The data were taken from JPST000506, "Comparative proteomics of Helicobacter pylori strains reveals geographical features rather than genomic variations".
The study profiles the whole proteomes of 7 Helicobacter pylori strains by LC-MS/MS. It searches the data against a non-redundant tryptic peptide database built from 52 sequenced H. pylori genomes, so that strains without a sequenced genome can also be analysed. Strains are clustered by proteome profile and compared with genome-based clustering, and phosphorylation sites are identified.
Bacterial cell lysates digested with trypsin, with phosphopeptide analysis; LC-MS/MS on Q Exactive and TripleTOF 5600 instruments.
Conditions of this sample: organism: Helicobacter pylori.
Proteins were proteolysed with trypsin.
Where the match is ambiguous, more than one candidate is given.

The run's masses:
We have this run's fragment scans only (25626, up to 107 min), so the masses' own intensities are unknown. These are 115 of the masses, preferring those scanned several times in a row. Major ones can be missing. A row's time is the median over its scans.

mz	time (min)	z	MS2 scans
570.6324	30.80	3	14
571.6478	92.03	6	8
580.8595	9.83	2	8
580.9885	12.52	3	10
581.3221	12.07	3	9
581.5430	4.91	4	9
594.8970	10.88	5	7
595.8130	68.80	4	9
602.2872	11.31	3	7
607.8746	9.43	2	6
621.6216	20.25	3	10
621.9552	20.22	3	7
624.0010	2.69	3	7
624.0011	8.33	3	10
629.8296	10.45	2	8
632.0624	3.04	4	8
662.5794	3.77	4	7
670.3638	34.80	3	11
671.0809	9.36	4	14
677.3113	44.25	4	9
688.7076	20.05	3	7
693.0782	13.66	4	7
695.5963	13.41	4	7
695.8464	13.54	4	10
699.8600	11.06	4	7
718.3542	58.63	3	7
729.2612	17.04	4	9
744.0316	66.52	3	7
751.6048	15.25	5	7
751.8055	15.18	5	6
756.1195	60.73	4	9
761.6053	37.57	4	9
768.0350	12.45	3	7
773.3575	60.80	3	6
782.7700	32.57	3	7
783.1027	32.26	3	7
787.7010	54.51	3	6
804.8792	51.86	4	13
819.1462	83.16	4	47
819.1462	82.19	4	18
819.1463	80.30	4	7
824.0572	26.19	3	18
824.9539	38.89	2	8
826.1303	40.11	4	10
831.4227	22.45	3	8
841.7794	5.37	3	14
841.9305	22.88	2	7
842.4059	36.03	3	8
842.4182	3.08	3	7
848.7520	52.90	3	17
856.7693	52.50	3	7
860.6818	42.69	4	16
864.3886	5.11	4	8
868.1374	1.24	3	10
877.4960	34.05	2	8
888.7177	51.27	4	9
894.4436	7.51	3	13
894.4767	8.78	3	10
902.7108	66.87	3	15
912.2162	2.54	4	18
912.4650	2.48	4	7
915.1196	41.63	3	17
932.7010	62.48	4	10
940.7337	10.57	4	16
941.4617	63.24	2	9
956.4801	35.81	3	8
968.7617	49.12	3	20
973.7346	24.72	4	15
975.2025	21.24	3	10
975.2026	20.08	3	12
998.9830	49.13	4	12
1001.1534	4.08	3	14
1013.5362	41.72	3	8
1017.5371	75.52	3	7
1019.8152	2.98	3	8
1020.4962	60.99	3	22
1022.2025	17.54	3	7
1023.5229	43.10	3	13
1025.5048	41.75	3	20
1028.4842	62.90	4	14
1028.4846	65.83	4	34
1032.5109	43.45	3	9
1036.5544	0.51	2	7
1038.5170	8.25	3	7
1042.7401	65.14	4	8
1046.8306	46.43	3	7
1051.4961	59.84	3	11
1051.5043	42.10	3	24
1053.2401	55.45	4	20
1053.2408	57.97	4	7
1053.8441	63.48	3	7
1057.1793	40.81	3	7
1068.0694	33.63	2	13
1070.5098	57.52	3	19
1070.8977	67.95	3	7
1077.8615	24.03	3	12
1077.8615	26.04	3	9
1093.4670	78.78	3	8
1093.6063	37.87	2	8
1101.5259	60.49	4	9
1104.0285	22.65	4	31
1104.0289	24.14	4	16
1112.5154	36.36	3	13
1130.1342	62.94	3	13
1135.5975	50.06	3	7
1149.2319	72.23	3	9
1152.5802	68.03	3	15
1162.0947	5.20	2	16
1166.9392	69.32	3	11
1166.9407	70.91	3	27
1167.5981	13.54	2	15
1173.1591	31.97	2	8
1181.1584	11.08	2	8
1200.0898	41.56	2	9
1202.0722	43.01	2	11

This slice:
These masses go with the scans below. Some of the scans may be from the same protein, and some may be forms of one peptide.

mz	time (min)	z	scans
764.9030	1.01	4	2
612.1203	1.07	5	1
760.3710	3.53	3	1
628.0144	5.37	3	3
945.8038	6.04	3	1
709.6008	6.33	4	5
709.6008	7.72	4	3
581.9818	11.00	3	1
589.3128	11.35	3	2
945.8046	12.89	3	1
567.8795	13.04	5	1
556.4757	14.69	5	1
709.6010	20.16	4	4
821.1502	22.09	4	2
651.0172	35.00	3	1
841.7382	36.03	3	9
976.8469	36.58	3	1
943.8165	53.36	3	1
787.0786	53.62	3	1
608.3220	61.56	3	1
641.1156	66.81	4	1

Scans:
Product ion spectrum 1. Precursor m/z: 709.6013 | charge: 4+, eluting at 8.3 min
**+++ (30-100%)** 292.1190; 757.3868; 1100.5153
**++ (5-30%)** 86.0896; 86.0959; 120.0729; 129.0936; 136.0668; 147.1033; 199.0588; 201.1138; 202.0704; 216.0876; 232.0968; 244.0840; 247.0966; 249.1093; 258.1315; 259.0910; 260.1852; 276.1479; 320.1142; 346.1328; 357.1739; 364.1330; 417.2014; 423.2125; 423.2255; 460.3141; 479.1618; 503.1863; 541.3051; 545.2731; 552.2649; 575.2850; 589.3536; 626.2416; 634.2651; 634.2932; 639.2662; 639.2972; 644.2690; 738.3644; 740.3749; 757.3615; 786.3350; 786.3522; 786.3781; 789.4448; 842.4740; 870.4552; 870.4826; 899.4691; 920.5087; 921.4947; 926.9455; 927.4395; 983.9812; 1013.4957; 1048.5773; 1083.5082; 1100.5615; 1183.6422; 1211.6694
What it could be:
* VRLGDTDLIAEVEH(+57.02)DYTIYGEELK 0.25
* VRLGDTDLIAEVE(+57.02)HDYTIYGEELK 0.05
* VRLGDTDLIAEVEHD(+57.02)YTIYGEELK 0.05
* other 0.65
Too few site-determining ions to place the modification firmly.
Source protein: Urease subunit beta (ureB, P69996), if the peptide is right
Peak labels for the leading candidate:
86.0959: imm L/I
541.3051: b5
738.3644: y6
757.3868: b7
842.4740: a8
870.4552: b8
926.9455: y15^2
927.4395: y15^2 M+1
983.9812: b17-H2O^2
1183.6422: b11

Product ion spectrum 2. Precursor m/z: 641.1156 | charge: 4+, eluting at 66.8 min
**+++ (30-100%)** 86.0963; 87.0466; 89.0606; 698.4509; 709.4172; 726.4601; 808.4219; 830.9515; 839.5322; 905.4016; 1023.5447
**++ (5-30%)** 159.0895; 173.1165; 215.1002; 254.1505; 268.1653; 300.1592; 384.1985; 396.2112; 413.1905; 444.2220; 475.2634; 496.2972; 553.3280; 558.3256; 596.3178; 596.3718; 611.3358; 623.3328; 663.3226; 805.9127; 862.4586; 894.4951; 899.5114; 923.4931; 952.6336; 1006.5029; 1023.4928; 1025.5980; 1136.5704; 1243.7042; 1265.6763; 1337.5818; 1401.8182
What it could be:
* KGSVILGALLSSLWLTNPLNAHEK 0.60
* other 0.40
Source protein: Outer membrane protein (EGW01_03460, A0A3N5D0Z8), if the peptide is right
Peak labels:
86.0963: imm L/I
159.0895: imm W
396.2112: y7-NH3^2
698.4509: a8
709.4172: b8-NH3
726.4601: b8
808.4219: y7
839.5322: b9
952.6336: b10
1006.5029: y9-NH3

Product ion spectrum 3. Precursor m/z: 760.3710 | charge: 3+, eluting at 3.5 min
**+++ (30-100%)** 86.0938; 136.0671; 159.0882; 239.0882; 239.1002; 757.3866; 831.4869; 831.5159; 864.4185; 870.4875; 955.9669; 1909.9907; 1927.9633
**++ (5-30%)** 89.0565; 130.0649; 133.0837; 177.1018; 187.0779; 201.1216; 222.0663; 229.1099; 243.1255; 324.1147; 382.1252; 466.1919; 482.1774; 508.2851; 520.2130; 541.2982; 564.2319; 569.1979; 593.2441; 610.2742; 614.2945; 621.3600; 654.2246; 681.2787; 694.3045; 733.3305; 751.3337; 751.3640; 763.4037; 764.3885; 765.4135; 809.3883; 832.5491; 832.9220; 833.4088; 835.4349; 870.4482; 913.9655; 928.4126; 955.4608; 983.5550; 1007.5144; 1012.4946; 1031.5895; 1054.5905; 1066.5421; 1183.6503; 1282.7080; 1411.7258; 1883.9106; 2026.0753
What it could be:
* VRLGDTDLIAEVEHDYTIYG 0.99
Source protein: Urease subunit beta (ureB, P69996)
Peak labels:
86.0938: imm L/I
239.1002: y2
757.3866: b7
913.9655: b16^2
955.4608: b17-H2O^2
955.9669: b17-NH3^2
983.5550: b9
1012.4946: y18^2
1054.5905: b10
1183.6503: b11
1282.7080: b12
1411.7258: b13
1927.9633: b17

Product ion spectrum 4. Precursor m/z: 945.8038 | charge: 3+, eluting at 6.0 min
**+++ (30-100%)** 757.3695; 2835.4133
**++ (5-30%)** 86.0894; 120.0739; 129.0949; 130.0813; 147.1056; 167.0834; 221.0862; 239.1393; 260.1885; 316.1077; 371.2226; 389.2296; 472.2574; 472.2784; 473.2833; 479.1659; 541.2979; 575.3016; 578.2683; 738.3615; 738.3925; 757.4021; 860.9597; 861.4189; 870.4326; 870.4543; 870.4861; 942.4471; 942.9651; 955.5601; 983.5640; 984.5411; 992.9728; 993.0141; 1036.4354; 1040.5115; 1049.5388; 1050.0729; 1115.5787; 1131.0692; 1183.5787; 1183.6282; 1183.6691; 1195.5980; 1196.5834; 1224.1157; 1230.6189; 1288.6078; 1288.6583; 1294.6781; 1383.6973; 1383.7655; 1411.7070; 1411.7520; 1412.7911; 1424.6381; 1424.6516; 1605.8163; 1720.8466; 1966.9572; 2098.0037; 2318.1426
Against scan 3, the neutral mass is about 556.30 Da heavier. Shared peaks include that scan's b7, b9, b11 and b13.
What it could be:
* VRLGDTDLIAEVEH(+57.02)DYTIYGEELK 0.70
* other 0.30
Source protein: Urease subunit beta (ureB, P69996), if the peptide is right
Peak labels:
371.2226: y3-H2O
575.3016: y5
738.3615: y6
757.3695: b7
870.4543: b8
942.4471: b16^2
955.5601: a9
983.5640: b9
992.9728: b17^2
1040.5115: b18-H2O^2
1049.5388: b18^2
1115.5787: y9
1131.0692: b19^2
1183.6282: b11
1196.5834: y20-H2O^2
1288.6078: b22^2
1411.7520: b13
1424.6516: y11
1605.8163: b14
1720.8466: b15
1966.9572: b17-H2O
2098.0037: b18
2318.1426: b20
2835.4133: parent

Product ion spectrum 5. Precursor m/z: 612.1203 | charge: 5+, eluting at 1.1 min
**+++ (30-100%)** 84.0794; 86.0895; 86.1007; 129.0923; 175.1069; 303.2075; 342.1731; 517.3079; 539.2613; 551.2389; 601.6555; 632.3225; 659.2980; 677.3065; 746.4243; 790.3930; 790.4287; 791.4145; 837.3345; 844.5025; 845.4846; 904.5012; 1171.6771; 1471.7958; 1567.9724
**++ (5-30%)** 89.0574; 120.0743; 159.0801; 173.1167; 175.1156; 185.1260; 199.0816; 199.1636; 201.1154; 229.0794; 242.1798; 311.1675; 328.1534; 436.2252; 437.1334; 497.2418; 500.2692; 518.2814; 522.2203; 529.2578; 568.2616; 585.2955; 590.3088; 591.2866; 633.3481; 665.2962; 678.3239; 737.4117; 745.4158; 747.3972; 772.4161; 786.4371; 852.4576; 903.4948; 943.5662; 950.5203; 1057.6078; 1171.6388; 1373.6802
What it could be:
* KAQFDSLIGNANNLVSNVNNVVLDVDKR 0.90
Source protein: MCE family protein (F7218_03135, A0A7K1P076)
Peak labels:
84.0794: imm K-NH3
175.1156: y1
311.1675: b3-NH3
517.3079: y4
745.4158: y6
844.5025: y7
903.4948: b8
943.5662: y8
1057.6078: y9
1171.6388: y10
1373.6802: b13
1471.7958: y13

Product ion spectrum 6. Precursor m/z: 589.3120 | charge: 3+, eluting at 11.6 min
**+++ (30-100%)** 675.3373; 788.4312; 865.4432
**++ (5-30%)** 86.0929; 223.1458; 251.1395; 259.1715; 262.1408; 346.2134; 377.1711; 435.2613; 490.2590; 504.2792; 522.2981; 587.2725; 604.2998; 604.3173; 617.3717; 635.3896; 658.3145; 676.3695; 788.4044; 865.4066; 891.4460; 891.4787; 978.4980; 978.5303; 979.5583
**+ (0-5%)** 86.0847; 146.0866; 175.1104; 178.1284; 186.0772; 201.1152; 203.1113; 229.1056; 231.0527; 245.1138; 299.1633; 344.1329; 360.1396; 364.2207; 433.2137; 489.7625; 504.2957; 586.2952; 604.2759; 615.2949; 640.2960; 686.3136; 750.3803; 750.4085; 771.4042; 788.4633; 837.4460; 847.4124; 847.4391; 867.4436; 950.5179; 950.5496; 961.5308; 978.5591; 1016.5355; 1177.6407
What it could be:
* HILASIDDLIANLDSR 0.99
Source protein: MCE family protein (F7218_03135, A0A7K1P076)
Peak labels:
86.0929: imm L/I
377.1711: y3
433.2137: b8^2
435.2613: b4
489.7625: b9^2
490.2590: y4
504.2957: b5-H2O
522.2981: b5
586.2952: y5-H2O
587.2725: y5-NH3
604.2998: y5
617.3717: b6-H2O
635.3896: b6
658.3145: y6-NH3
675.3373: y6
750.4085: b7
771.4042: y7-NH3
788.4312: y7
837.4460: a8
847.4391: b8-H2O
865.4432: b8
950.5179: a9
978.5303: b9
1016.5355: y9

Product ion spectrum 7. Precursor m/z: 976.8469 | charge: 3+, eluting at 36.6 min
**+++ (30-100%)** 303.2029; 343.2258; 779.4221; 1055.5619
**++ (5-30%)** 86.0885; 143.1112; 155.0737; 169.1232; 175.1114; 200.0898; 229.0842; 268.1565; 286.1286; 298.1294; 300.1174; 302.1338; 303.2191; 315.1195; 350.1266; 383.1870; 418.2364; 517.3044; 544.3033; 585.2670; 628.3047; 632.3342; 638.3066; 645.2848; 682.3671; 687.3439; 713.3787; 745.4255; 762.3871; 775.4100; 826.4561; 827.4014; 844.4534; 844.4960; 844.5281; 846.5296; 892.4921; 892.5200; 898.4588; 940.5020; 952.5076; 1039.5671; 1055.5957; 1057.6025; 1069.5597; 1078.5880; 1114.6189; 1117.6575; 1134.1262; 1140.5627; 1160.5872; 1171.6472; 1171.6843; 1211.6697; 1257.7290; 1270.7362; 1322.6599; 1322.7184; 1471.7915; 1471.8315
Against scan 5, the neutral mass is about 128.05 Da lighter. Recurring here: that scan's y4, y6, y7, y9, y10 and y13.
What it could be:
* AQFDSLIGNANNLVSNVNNVVLDVDKR 0.90
Source protein: MCE family protein (F7218_03135, A0A7K1P076)
Peak labels:
303.2191: y2
418.2364: y3
517.3044: y4
632.3342: y5
645.2848: b6-NH3
745.4255: y6
775.4100: b7
844.4960: y7
1057.6025: y9
1134.1262: y21^2
1171.6472: y10
1270.7362: y11
1471.7915: y13

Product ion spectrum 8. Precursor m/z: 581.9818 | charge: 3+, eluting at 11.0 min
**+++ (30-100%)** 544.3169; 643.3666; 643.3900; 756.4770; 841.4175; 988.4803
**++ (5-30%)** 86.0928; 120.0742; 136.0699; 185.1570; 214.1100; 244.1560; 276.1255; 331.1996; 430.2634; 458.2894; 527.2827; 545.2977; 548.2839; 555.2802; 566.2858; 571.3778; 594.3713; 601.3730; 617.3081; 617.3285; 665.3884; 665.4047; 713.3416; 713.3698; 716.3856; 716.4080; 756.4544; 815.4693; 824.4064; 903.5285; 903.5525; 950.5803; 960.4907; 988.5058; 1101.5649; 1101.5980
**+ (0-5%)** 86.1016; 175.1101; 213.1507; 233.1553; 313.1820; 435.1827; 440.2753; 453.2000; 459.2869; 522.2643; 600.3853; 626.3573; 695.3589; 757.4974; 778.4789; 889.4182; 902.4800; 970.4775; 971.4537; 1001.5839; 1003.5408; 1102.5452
What it could be:
* VN(+0.98)HTIFQFLVNVGVR 0.85
* other 0.15
Source protein: Outer membrane protein (EGW01_03460, A0A3N5D0Z8)
Peak labels:
544.3169: y5
548.2839: b5-H2O
566.2858: b5
626.3573: y6-NH3
643.3900: y6
695.3589: b6-H2O
713.3698: b6
756.4770: y7
824.4064: b7-NH3
841.4175: b7
903.5525: y8
960.4907: a8
970.4775: b8-H2O
971.4537: b8-NH3
988.4803: b8
1101.5649: b9

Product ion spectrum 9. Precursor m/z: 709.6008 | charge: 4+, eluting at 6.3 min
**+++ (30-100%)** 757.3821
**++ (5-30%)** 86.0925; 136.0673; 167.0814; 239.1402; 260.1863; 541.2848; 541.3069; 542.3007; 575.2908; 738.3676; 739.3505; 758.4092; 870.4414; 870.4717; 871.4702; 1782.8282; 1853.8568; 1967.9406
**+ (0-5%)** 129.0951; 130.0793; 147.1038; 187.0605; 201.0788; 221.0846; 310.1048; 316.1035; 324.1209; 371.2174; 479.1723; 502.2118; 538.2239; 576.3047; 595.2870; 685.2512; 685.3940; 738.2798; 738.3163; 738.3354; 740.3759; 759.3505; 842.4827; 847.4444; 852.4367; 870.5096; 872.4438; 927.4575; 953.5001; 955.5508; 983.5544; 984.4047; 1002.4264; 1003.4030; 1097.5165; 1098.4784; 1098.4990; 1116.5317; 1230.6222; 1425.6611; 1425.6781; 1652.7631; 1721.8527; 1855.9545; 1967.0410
What it could be:
* VRLGDTDLIAEVEH(+57.02)DYTIYGEELK 0.25
* VRLGDTDLIAEVE(+57.02)HDYTIYGEELK 0.05
* VRLGDTDLIAEVEHD(+57.02)YTIYGEELK 0.05
* other 0.65
Too few site-determining ions to place the modification firmly.
Source protein: Urease subunit beta (ureB, P69996), if the peptide is right
Peak labels for the leading candidate:
479.1723: int YGEE
538.2239: int VEH(+57.02)D
541.3069: b5
738.3676: y6
757.3821: b7
870.4717: b8
955.5508: a9
983.5544: b9
1097.5165: y18^2
1652.7631: y13
1967.9406: b17-NH3

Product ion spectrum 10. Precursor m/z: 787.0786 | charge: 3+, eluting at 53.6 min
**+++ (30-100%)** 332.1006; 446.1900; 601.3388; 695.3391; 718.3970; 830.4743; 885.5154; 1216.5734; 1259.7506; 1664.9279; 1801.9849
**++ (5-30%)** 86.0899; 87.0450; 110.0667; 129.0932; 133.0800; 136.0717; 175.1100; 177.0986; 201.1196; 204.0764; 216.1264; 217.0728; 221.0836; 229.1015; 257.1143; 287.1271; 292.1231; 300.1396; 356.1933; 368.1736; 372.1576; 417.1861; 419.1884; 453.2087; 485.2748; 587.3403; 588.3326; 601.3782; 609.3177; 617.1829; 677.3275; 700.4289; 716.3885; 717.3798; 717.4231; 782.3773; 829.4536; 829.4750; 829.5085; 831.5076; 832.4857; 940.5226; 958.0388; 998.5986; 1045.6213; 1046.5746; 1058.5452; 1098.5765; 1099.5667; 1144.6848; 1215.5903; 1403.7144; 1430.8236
What it could be: unknown

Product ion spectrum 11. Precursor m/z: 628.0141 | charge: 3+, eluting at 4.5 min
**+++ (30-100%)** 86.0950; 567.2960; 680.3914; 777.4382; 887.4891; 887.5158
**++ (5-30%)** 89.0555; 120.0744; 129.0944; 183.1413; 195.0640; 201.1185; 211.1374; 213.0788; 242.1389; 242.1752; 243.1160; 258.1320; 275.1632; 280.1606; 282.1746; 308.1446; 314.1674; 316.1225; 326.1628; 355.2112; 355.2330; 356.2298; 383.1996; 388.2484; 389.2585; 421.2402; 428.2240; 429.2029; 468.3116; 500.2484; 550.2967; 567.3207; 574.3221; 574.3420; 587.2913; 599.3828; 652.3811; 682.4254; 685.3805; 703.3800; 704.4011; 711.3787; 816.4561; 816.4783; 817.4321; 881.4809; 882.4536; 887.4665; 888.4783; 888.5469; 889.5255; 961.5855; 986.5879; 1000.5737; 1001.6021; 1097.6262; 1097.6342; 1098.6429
What it could be: unknown

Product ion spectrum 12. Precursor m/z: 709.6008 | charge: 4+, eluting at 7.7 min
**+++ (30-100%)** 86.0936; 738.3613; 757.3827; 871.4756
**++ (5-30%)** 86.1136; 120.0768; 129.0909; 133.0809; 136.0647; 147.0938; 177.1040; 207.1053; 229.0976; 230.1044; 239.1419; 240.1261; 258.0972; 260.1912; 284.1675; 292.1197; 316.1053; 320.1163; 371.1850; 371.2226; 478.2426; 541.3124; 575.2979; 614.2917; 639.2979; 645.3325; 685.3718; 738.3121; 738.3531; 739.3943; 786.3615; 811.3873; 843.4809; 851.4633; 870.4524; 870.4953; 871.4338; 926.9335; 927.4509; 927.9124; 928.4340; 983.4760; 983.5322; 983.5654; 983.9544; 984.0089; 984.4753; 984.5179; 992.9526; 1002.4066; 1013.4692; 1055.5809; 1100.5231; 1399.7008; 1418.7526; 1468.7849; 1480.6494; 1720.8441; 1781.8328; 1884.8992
What it could be:
* VRLGDTDLIAEVEH(+57.02)DYTIYGEELK 0.20
* VRLGDTDLIAE(+57.02)VEHDYTIYGEELK 0.05
* VRLGDTDLIAEVE(+57.02)HDYTIYGEELK 0.05
* other 0.70
Too few site-determining ions to place the modification firmly.
Source protein: Urease subunit beta (ureB, P69996), if the peptide is right
Peak labels for the leading candidate:
86.0936: imm L/I
120.0768: b2-NH3^2
371.2226: y3-H2O
541.3124: b5
575.2979: y5
738.3613: y6
757.3827: b7
851.4633: y7
870.4524: b8
926.9335: y15^2
983.4760: y16^2
983.5654: b9
984.4753: b17-NH3^2
1720.8441: b15
1781.8328: y14

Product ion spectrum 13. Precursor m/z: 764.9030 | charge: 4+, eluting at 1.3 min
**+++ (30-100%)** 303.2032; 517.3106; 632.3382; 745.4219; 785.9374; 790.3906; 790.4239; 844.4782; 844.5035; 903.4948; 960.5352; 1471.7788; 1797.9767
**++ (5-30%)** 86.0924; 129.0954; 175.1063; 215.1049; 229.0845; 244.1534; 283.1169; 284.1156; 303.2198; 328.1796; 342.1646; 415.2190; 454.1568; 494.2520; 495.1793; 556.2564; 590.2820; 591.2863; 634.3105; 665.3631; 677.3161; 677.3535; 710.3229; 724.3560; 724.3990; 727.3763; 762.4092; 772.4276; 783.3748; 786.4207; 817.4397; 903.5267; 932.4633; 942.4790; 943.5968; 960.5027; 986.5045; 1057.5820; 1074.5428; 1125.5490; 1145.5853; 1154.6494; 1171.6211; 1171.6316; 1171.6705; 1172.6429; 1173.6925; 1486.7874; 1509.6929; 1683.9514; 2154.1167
The same neutral mass as scan 5, at another charge and at about the same time. Recurring here: that scan's b8, y4, y6, y10 and y13.
What it could be:
* KAQFDSLIGNANNLVSNVNNVVLDVDKR 0.99
Source protein: MCE family protein (F7218_03135, A0A7K1P076)
Peak labels:
303.2198: y2
517.3106: y4
590.2820: b5
632.3382: y5
677.3161: b6
745.4219: y6
762.4092: a7
785.9374: y14^2
790.4239: b7
844.4782: y7
903.4948: b8
960.5027: b9
1057.5820: y9
1074.5428: b10
1145.5853: b11
1171.6316: y10
1172.6429: y10 M+1
1471.7788: y13
1486.7874: b14
1683.9514: y15
1797.9767: y16
2154.1167: y20

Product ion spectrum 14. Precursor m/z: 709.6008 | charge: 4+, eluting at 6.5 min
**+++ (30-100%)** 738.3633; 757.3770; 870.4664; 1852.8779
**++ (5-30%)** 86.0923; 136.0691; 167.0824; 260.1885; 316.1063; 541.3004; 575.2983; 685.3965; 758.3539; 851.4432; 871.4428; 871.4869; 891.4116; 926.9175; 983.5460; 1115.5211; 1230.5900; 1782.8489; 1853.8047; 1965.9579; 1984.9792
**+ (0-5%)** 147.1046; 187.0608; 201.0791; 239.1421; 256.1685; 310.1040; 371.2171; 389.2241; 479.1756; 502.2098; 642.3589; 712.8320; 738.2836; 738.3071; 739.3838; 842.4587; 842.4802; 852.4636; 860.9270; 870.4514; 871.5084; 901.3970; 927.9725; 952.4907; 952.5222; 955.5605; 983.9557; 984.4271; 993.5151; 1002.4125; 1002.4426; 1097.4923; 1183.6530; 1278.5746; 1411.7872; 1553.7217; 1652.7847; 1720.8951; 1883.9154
Relative to scan 3, the neutral mass is about 556.28 Da heavier. The peaks in common include that scan's b7, b9 and b11.
What it could be:
* VRLGDTDLIAEVEH(+57.02)DYTIYGEELK 0.85
* other 0.15
Source protein: Urease subunit beta (ureB, P69996)
Peak labels:
479.1756: int YGEE
541.3004: b5
575.2983: y5
642.3589: b6
712.8320: y11^2
738.3633: y6
739.3838: b7-H2O
757.3770: b7
851.4432: y7
852.4636: b8-H2O
860.9270: b15^2
870.4664: b8
891.4116: y14^2
926.9175: y15^2
952.4907: y8
955.5605: a9
983.5460: b9
1183.6530: b11
1230.5900: y10
1553.7217: y12
1652.7847: y13
1852.8779: y15
1883.9154: b16
1965.9579: y16
1984.9792: b17

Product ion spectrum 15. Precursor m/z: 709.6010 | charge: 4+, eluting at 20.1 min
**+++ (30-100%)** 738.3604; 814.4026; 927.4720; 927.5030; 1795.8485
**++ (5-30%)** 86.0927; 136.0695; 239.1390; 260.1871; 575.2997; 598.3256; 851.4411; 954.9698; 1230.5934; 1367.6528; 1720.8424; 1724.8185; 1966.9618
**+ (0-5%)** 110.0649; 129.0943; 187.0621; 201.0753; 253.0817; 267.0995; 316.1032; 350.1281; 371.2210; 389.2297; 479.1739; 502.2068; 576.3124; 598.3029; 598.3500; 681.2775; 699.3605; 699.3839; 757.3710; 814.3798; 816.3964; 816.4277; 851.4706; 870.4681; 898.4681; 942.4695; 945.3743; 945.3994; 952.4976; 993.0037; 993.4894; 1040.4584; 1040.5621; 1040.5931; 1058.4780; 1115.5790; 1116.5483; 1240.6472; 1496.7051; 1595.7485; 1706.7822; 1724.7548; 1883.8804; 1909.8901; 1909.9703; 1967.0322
Same precursor as scan 14, but 14 min later. A modification may sit on another residue here, which would move the fragments between the two sites. Shared peaks include scan 14's b16, y5, y6, y7, y8 and y10.
What it could be:
* (+57.02)-VRLGDTDLIAEVEHDYTIYGEELK 0.70
* other 0.30
Source protein: Urease subunit beta (ureB, P69996), if the peptide is right
Peak labels:
479.1739: int YGEE
575.2997: y5
598.3256: b5
699.3839: b6
738.3604: y6
814.4026: b7
816.3964: b21^3
851.4411: y7
927.5030: b8
942.4695: b16^2
952.4976: y8
954.9698: y16^2
993.0037: b17^2
1040.5621: b9
1115.5790: y9
1230.5934: y10
1240.6472: b11
1367.6528: y11
1496.7051: y12
1595.7485: y13
1706.7822: y14-H2O
1720.8424: b15
1724.8185: y14
1795.8485: y15
1883.8804: b16
1966.9618: b17-H2O

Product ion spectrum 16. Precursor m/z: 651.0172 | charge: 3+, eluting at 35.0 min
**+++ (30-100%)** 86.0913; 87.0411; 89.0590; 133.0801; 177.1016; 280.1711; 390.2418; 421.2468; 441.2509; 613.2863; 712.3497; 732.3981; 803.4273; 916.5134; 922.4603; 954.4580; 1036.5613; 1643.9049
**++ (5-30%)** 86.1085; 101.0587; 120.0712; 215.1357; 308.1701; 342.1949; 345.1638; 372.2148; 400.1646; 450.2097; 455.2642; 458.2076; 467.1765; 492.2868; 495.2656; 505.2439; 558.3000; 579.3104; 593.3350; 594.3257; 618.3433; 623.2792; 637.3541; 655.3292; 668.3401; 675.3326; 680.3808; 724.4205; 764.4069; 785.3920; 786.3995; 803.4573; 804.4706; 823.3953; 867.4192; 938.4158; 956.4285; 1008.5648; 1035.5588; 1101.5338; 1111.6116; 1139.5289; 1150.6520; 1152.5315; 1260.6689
What it could be:
* H(+57.02)ILASIDDLIANLDSRK 0.25
* (+57.02)-HILASIDDLIANLDSRK 0.10
* other 0.65
Too few site-determining ions to place the modification firmly.
Source protein: MCE family protein (F7218_03135, A0A7K1P076), if the peptide is right
Peak labels for the leading candidate:
280.1711: a2
308.1701: b2
390.2418: y3
421.2468: b3
492.2868: b4
579.3104: b5
618.3433: y5
732.3981: y6
786.3995: y7-NH3
803.4273: y7
916.5134: y8
922.4603: b8
1035.5588: b9
1643.9049: y15

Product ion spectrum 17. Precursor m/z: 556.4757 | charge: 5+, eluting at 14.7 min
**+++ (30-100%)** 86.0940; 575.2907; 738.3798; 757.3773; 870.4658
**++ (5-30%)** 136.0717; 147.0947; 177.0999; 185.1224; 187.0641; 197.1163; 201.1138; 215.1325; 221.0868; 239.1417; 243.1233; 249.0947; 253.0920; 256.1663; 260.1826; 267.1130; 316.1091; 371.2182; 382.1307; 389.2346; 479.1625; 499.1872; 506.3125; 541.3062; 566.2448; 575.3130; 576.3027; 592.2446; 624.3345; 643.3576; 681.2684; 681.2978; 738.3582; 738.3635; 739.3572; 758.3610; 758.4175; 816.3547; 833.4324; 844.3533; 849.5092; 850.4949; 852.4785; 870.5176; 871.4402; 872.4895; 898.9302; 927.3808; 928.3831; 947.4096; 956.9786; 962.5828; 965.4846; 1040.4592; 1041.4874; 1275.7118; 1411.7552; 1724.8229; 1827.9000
Relative to scan 14, the neutral mass is about 57.03 Da lighter. Recurring here: that scan's b5, b7, b8 and y6.
What it could be:
* VRLGDTDLIAEVEHDYTIYGEELK 0.90
Source protein: Urease subunit beta (ureB, P69996)
Peak labels:
86.0940: imm L/I
389.2346: y3
541.3062: b5
575.3130: y5
624.3345: b6-H2O
738.3635: y6
757.3773: b7
833.4324: y7-H2O
870.4658: b8
1411.7552: b13
1724.8229: y14

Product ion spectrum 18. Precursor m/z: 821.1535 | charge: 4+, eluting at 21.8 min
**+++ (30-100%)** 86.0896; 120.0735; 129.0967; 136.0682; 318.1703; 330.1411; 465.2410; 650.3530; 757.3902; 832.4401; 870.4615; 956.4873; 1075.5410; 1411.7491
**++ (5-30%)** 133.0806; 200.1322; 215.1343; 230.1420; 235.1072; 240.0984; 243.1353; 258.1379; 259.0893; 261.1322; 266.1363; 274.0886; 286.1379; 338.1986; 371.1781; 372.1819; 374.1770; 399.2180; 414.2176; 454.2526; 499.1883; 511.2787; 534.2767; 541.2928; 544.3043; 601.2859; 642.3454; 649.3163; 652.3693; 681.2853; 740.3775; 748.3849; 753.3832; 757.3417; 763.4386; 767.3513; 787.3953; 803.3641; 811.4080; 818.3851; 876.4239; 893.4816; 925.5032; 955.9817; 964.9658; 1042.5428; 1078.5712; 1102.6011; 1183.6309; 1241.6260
What it could be:
* VRLGDTDLIAEVEHDYTIYGEELK(+57.02)FGGGK 0.35
* other 0.65
Source protein: Urease subunit beta (ureB, P69996), if the peptide is right
Peak labels:
286.1379: int LGD
465.2410: y5
511.2787: y9^2
642.3454: b6
650.3530: y6
757.3902: b7
763.4386: y7
870.4615: b8
1078.5712: y10
1183.6309: b11
1241.6260: y11
1411.7491: b13

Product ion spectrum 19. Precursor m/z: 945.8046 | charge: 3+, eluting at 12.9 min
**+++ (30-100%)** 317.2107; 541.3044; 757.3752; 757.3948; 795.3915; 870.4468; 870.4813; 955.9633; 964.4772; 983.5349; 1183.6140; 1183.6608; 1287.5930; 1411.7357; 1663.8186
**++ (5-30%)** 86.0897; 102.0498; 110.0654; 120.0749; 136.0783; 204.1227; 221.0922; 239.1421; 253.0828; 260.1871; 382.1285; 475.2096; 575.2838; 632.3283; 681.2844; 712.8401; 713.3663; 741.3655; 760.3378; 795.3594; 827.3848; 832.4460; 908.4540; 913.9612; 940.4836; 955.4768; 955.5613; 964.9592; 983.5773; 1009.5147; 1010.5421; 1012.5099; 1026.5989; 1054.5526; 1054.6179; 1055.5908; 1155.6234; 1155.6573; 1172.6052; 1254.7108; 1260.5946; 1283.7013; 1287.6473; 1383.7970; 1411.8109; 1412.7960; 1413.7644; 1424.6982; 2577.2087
What it could be:
* VRLGDTDLIAEVEHDYTIYGEELK(+57.02) 0.25
* VRLGDTDLIAEVEHDYTIYGEE(+57.02)LK 0.20
* VRLGDTDLIAEVEHDYTIYGE(+57.02)ELK 0.20
* other 0.35
Too few site-determining ions to place the modification firmly.
Source protein: Urease subunit beta (ureB, P69996), if the peptide is right
Peak labels for the leading candidate:
136.0783: imm Y
221.0922: int YG
541.3044: b5
632.3283: y5
712.8401: y11^2
757.3752: b7
795.3915: y6
870.4813: b8
913.9612: b16^2
955.4768: b17-H2O^2
955.9633: b17-NH3^2
964.4772: b17^2
983.5349: b9
1009.5147: y8
1012.5099: b18-NH3^2
1155.6234: a11
1172.6052: y9
1183.6140: b11
1287.5930: y10
1411.7357: b13
1663.8186: b15

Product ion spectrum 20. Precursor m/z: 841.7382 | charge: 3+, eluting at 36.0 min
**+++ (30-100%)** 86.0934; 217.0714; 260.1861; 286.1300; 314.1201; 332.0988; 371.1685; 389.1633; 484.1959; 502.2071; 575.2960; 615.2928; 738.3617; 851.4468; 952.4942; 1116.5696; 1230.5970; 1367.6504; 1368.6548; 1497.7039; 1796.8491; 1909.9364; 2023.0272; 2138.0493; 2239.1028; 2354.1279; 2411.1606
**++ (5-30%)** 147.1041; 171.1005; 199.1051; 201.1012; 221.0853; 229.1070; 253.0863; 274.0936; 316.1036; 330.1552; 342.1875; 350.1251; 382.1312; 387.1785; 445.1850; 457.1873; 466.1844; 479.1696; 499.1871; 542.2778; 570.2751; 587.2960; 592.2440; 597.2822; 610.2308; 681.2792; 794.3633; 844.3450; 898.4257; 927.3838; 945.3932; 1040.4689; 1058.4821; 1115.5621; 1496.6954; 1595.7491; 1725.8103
Against scan 14, this peptide measures about 312.18 Da lighter. Recurring here: scan 14's y5, y6, y7, y8 and y10.
What it could be:
* LGDTDLIAEVEHDYTIYGEELK 0.99
Source protein: Urease subunit beta (ureB, P69996)
Peak labels:
382.1312: int EHD
484.1959: b5-H2O
502.2071: b5
575.2960: y5
597.2822: b6-H2O
615.2928: b6
738.3617: y6
851.4468: y7
898.4257: y15^2
952.4942: y8
1115.5621: y9
1230.5970: y10
1367.6504: y11
1368.6548: y11 M+1
1496.6954: y12
1595.7491: y13

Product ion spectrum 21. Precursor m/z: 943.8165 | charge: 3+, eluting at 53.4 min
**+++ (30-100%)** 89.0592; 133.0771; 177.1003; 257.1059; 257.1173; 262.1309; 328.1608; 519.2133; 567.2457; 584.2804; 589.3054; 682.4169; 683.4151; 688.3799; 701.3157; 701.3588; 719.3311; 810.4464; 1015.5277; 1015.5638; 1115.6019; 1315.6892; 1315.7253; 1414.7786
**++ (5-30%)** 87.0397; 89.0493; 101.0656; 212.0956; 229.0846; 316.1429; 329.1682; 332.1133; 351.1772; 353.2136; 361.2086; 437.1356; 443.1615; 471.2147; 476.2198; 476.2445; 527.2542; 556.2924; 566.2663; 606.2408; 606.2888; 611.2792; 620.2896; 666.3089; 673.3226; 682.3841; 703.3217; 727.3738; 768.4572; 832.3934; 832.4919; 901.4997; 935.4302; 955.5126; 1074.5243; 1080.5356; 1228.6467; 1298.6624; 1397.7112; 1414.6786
What it could be:
* (+57.02)-AQFDSLIGNANNLVSNVNNVVLDVDK 0.40
* other 0.60
Source protein: MCE family protein (F7218_03135, A0A7K1P076), if the peptide is right
Peak labels:
328.1608: int NVN
361.2086: y3
476.2445: y4
519.2133: b4
606.2408: b5
688.3799: y6
701.3157: b6-H2O
719.3311: b6
901.4997: y8
1015.5277: y9
1074.5243: b10
1228.6467: y11
1298.6624: y12-NH3
1315.6892: y12
1397.7112: y13-NH3
1414.7786: y13

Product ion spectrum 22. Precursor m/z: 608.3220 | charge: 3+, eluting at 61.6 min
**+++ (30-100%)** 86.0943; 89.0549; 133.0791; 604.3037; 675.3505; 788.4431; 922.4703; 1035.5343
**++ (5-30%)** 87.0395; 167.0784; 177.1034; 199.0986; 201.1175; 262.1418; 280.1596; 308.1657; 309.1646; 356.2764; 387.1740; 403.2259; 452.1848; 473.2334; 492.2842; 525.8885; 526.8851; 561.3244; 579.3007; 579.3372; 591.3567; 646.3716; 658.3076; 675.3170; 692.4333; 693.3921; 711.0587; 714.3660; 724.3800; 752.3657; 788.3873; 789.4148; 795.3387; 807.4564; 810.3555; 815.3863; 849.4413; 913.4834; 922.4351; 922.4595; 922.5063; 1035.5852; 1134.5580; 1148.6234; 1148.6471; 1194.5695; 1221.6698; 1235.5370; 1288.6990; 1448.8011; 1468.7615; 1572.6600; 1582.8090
What it could be:
* (+57.02)-HILASIDDLIANLDSR 0.20
* H(+57.02)ILASIDDLIANLDSR 0.15
* other 0.65
Too few site-determining ions to place the modification firmly.
Source protein: MCE family protein (F7218_03135, A0A7K1P076), if the peptide is right
Peak labels for the leading candidate:
86.0943: imm L/I
308.1657: b2
473.2334: y4-NH3
492.2842: b4
561.3244: b5-H2O
604.3037: y5
658.3076: y6-NH3
675.3505: y6
789.4148: b7-H2O
922.4595: b8
1035.5343: b9
1148.6234: b10

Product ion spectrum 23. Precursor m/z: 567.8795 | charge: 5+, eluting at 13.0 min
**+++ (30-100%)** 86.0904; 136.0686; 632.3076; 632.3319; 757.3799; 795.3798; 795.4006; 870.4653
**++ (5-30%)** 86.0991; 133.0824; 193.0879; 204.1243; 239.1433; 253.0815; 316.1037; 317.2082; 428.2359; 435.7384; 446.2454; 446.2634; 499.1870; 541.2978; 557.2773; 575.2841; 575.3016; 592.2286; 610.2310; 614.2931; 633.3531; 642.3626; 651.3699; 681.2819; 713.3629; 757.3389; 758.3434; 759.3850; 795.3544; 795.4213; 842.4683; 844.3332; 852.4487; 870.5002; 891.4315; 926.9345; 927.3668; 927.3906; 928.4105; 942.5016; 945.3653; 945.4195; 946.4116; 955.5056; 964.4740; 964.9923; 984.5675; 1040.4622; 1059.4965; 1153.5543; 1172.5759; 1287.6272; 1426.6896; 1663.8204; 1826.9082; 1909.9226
What it could be:
* VRLGDTDLIAEVEHDYTIYGEE(+57.02)LK 0.45
* VRLGDTDLIAEVEHDYTIYGEELK(+57.02) 0.20
* VRLGDTDLIAEVEHDYTIYGE(+57.02)ELK 0.05
* other 0.30
Too few site-determining ions to place the modification firmly.
Source protein: Urease subunit beta (ureB, P69996), if the peptide is right
Peak labels for the leading candidate:
86.0991: imm L/I
435.7384: b8^2
446.2634: y3
575.3016: y4
632.3319: y5
633.3531: b12-NH3^2
642.3626: b6
757.3799: b7
795.3798: y6
842.4683: a8
852.4487: b8-H2O
870.4653: b8
891.4315: y14^2
926.9345: y15^2
964.4740: b17^2
1172.5759: y9
1287.6272: y10
1663.8204: b15
1826.9082: b16
1909.9226: b17-H2O

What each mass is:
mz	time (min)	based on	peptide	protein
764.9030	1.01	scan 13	KAQFDSLIGNANNLVSNVNNVVLDVDKR	MCE family protein (A0A7K1P076)
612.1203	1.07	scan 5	KAQFDSLIGNANNLVSNVNNVVLDVDKR	MCE family protein (A0A7K1P076)
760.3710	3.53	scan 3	VRLGDTDLIAEVEHDYTIYG	ureB
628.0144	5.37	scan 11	unassigned	-
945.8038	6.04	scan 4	VRLGDTDLIAEVEH(+57.02)DYTIYGEELK (uncertain)	ureB, if the peptide is right
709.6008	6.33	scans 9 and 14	VRLGDTDLIAEVEH(+57.02)DYTIYGEELK	ureB
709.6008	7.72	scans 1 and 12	VRLGDTDLIAEVEH(+57.02)DYTIYGEELK (only a guess)	ureB, if the peptide is right
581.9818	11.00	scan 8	VN(+0.98)HTIFQFLVNVGVR	Outer membrane protein (A0A3N5D0Z8)
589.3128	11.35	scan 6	HILASIDDLIANLDSR	MCE family protein (A0A7K1P076)
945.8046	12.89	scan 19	VRLGDTDLIAEVEHDYTIYGEELK(+57.02) (only a guess)	ureB, if the peptide is right
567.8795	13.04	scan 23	VRLGDTDLIAEVEHDYTIYGEE(+57.02)LK (only a guess)	ureB, if the peptide is right
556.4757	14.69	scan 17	VRLGDTDLIAEVEHDYTIYGEELK	ureB
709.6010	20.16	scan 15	(+57.02)-VRLGDTDLIAEVEHDYTIYGEELK (uncertain)	ureB, if the peptide is right
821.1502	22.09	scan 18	VRLGDTDLIAEVEHDYTIYGEELK(+57.02)FGGGK (only a guess)	ureB, if the peptide is right
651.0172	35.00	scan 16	H(+57.02)ILASIDDLIANLDSRK (only a guess)	MCE family protein (A0A7K1P076), if the peptide is right
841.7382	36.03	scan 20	LGDTDLIAEVEHDYTIYGEELK	ureB
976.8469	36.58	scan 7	AQFDSLIGNANNLVSNVNNVVLDVDKR	MCE family protein (A0A7K1P076)
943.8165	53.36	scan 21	(+57.02)-AQFDSLIGNANNLVSNVNNVVLDVDK (only a guess)	MCE family protein (A0A7K1P076), if the peptide is right
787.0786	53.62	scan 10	unassigned	-
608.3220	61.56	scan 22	(+57.02)-HILASIDDLIANLDSR (only a guess)	MCE family protein (A0A7K1P076), if the peptide is right
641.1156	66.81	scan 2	KGSVILGALLSSLWLTNPLNAHEK (uncertain)	Outer membrane protein (A0A3N5D0Z8), if the peptide is right

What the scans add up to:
- Scans 3, 14, 17 and 20: 3 peptides of Urease subunit beta (ureB, P69996). These scans cover residues 21-44 of its 569 residues. Scans 1, 4, 9, 12, 15, 18, 19 and 23 may belong here too.
- Scans 5, 6, 7 and 13: 3 peptides of MCE family protein (F7218_03135, A0A7K1P076). These scans cover residues 175-218 of its 271 residues. Scans 16, 21 and 22 may belong here too.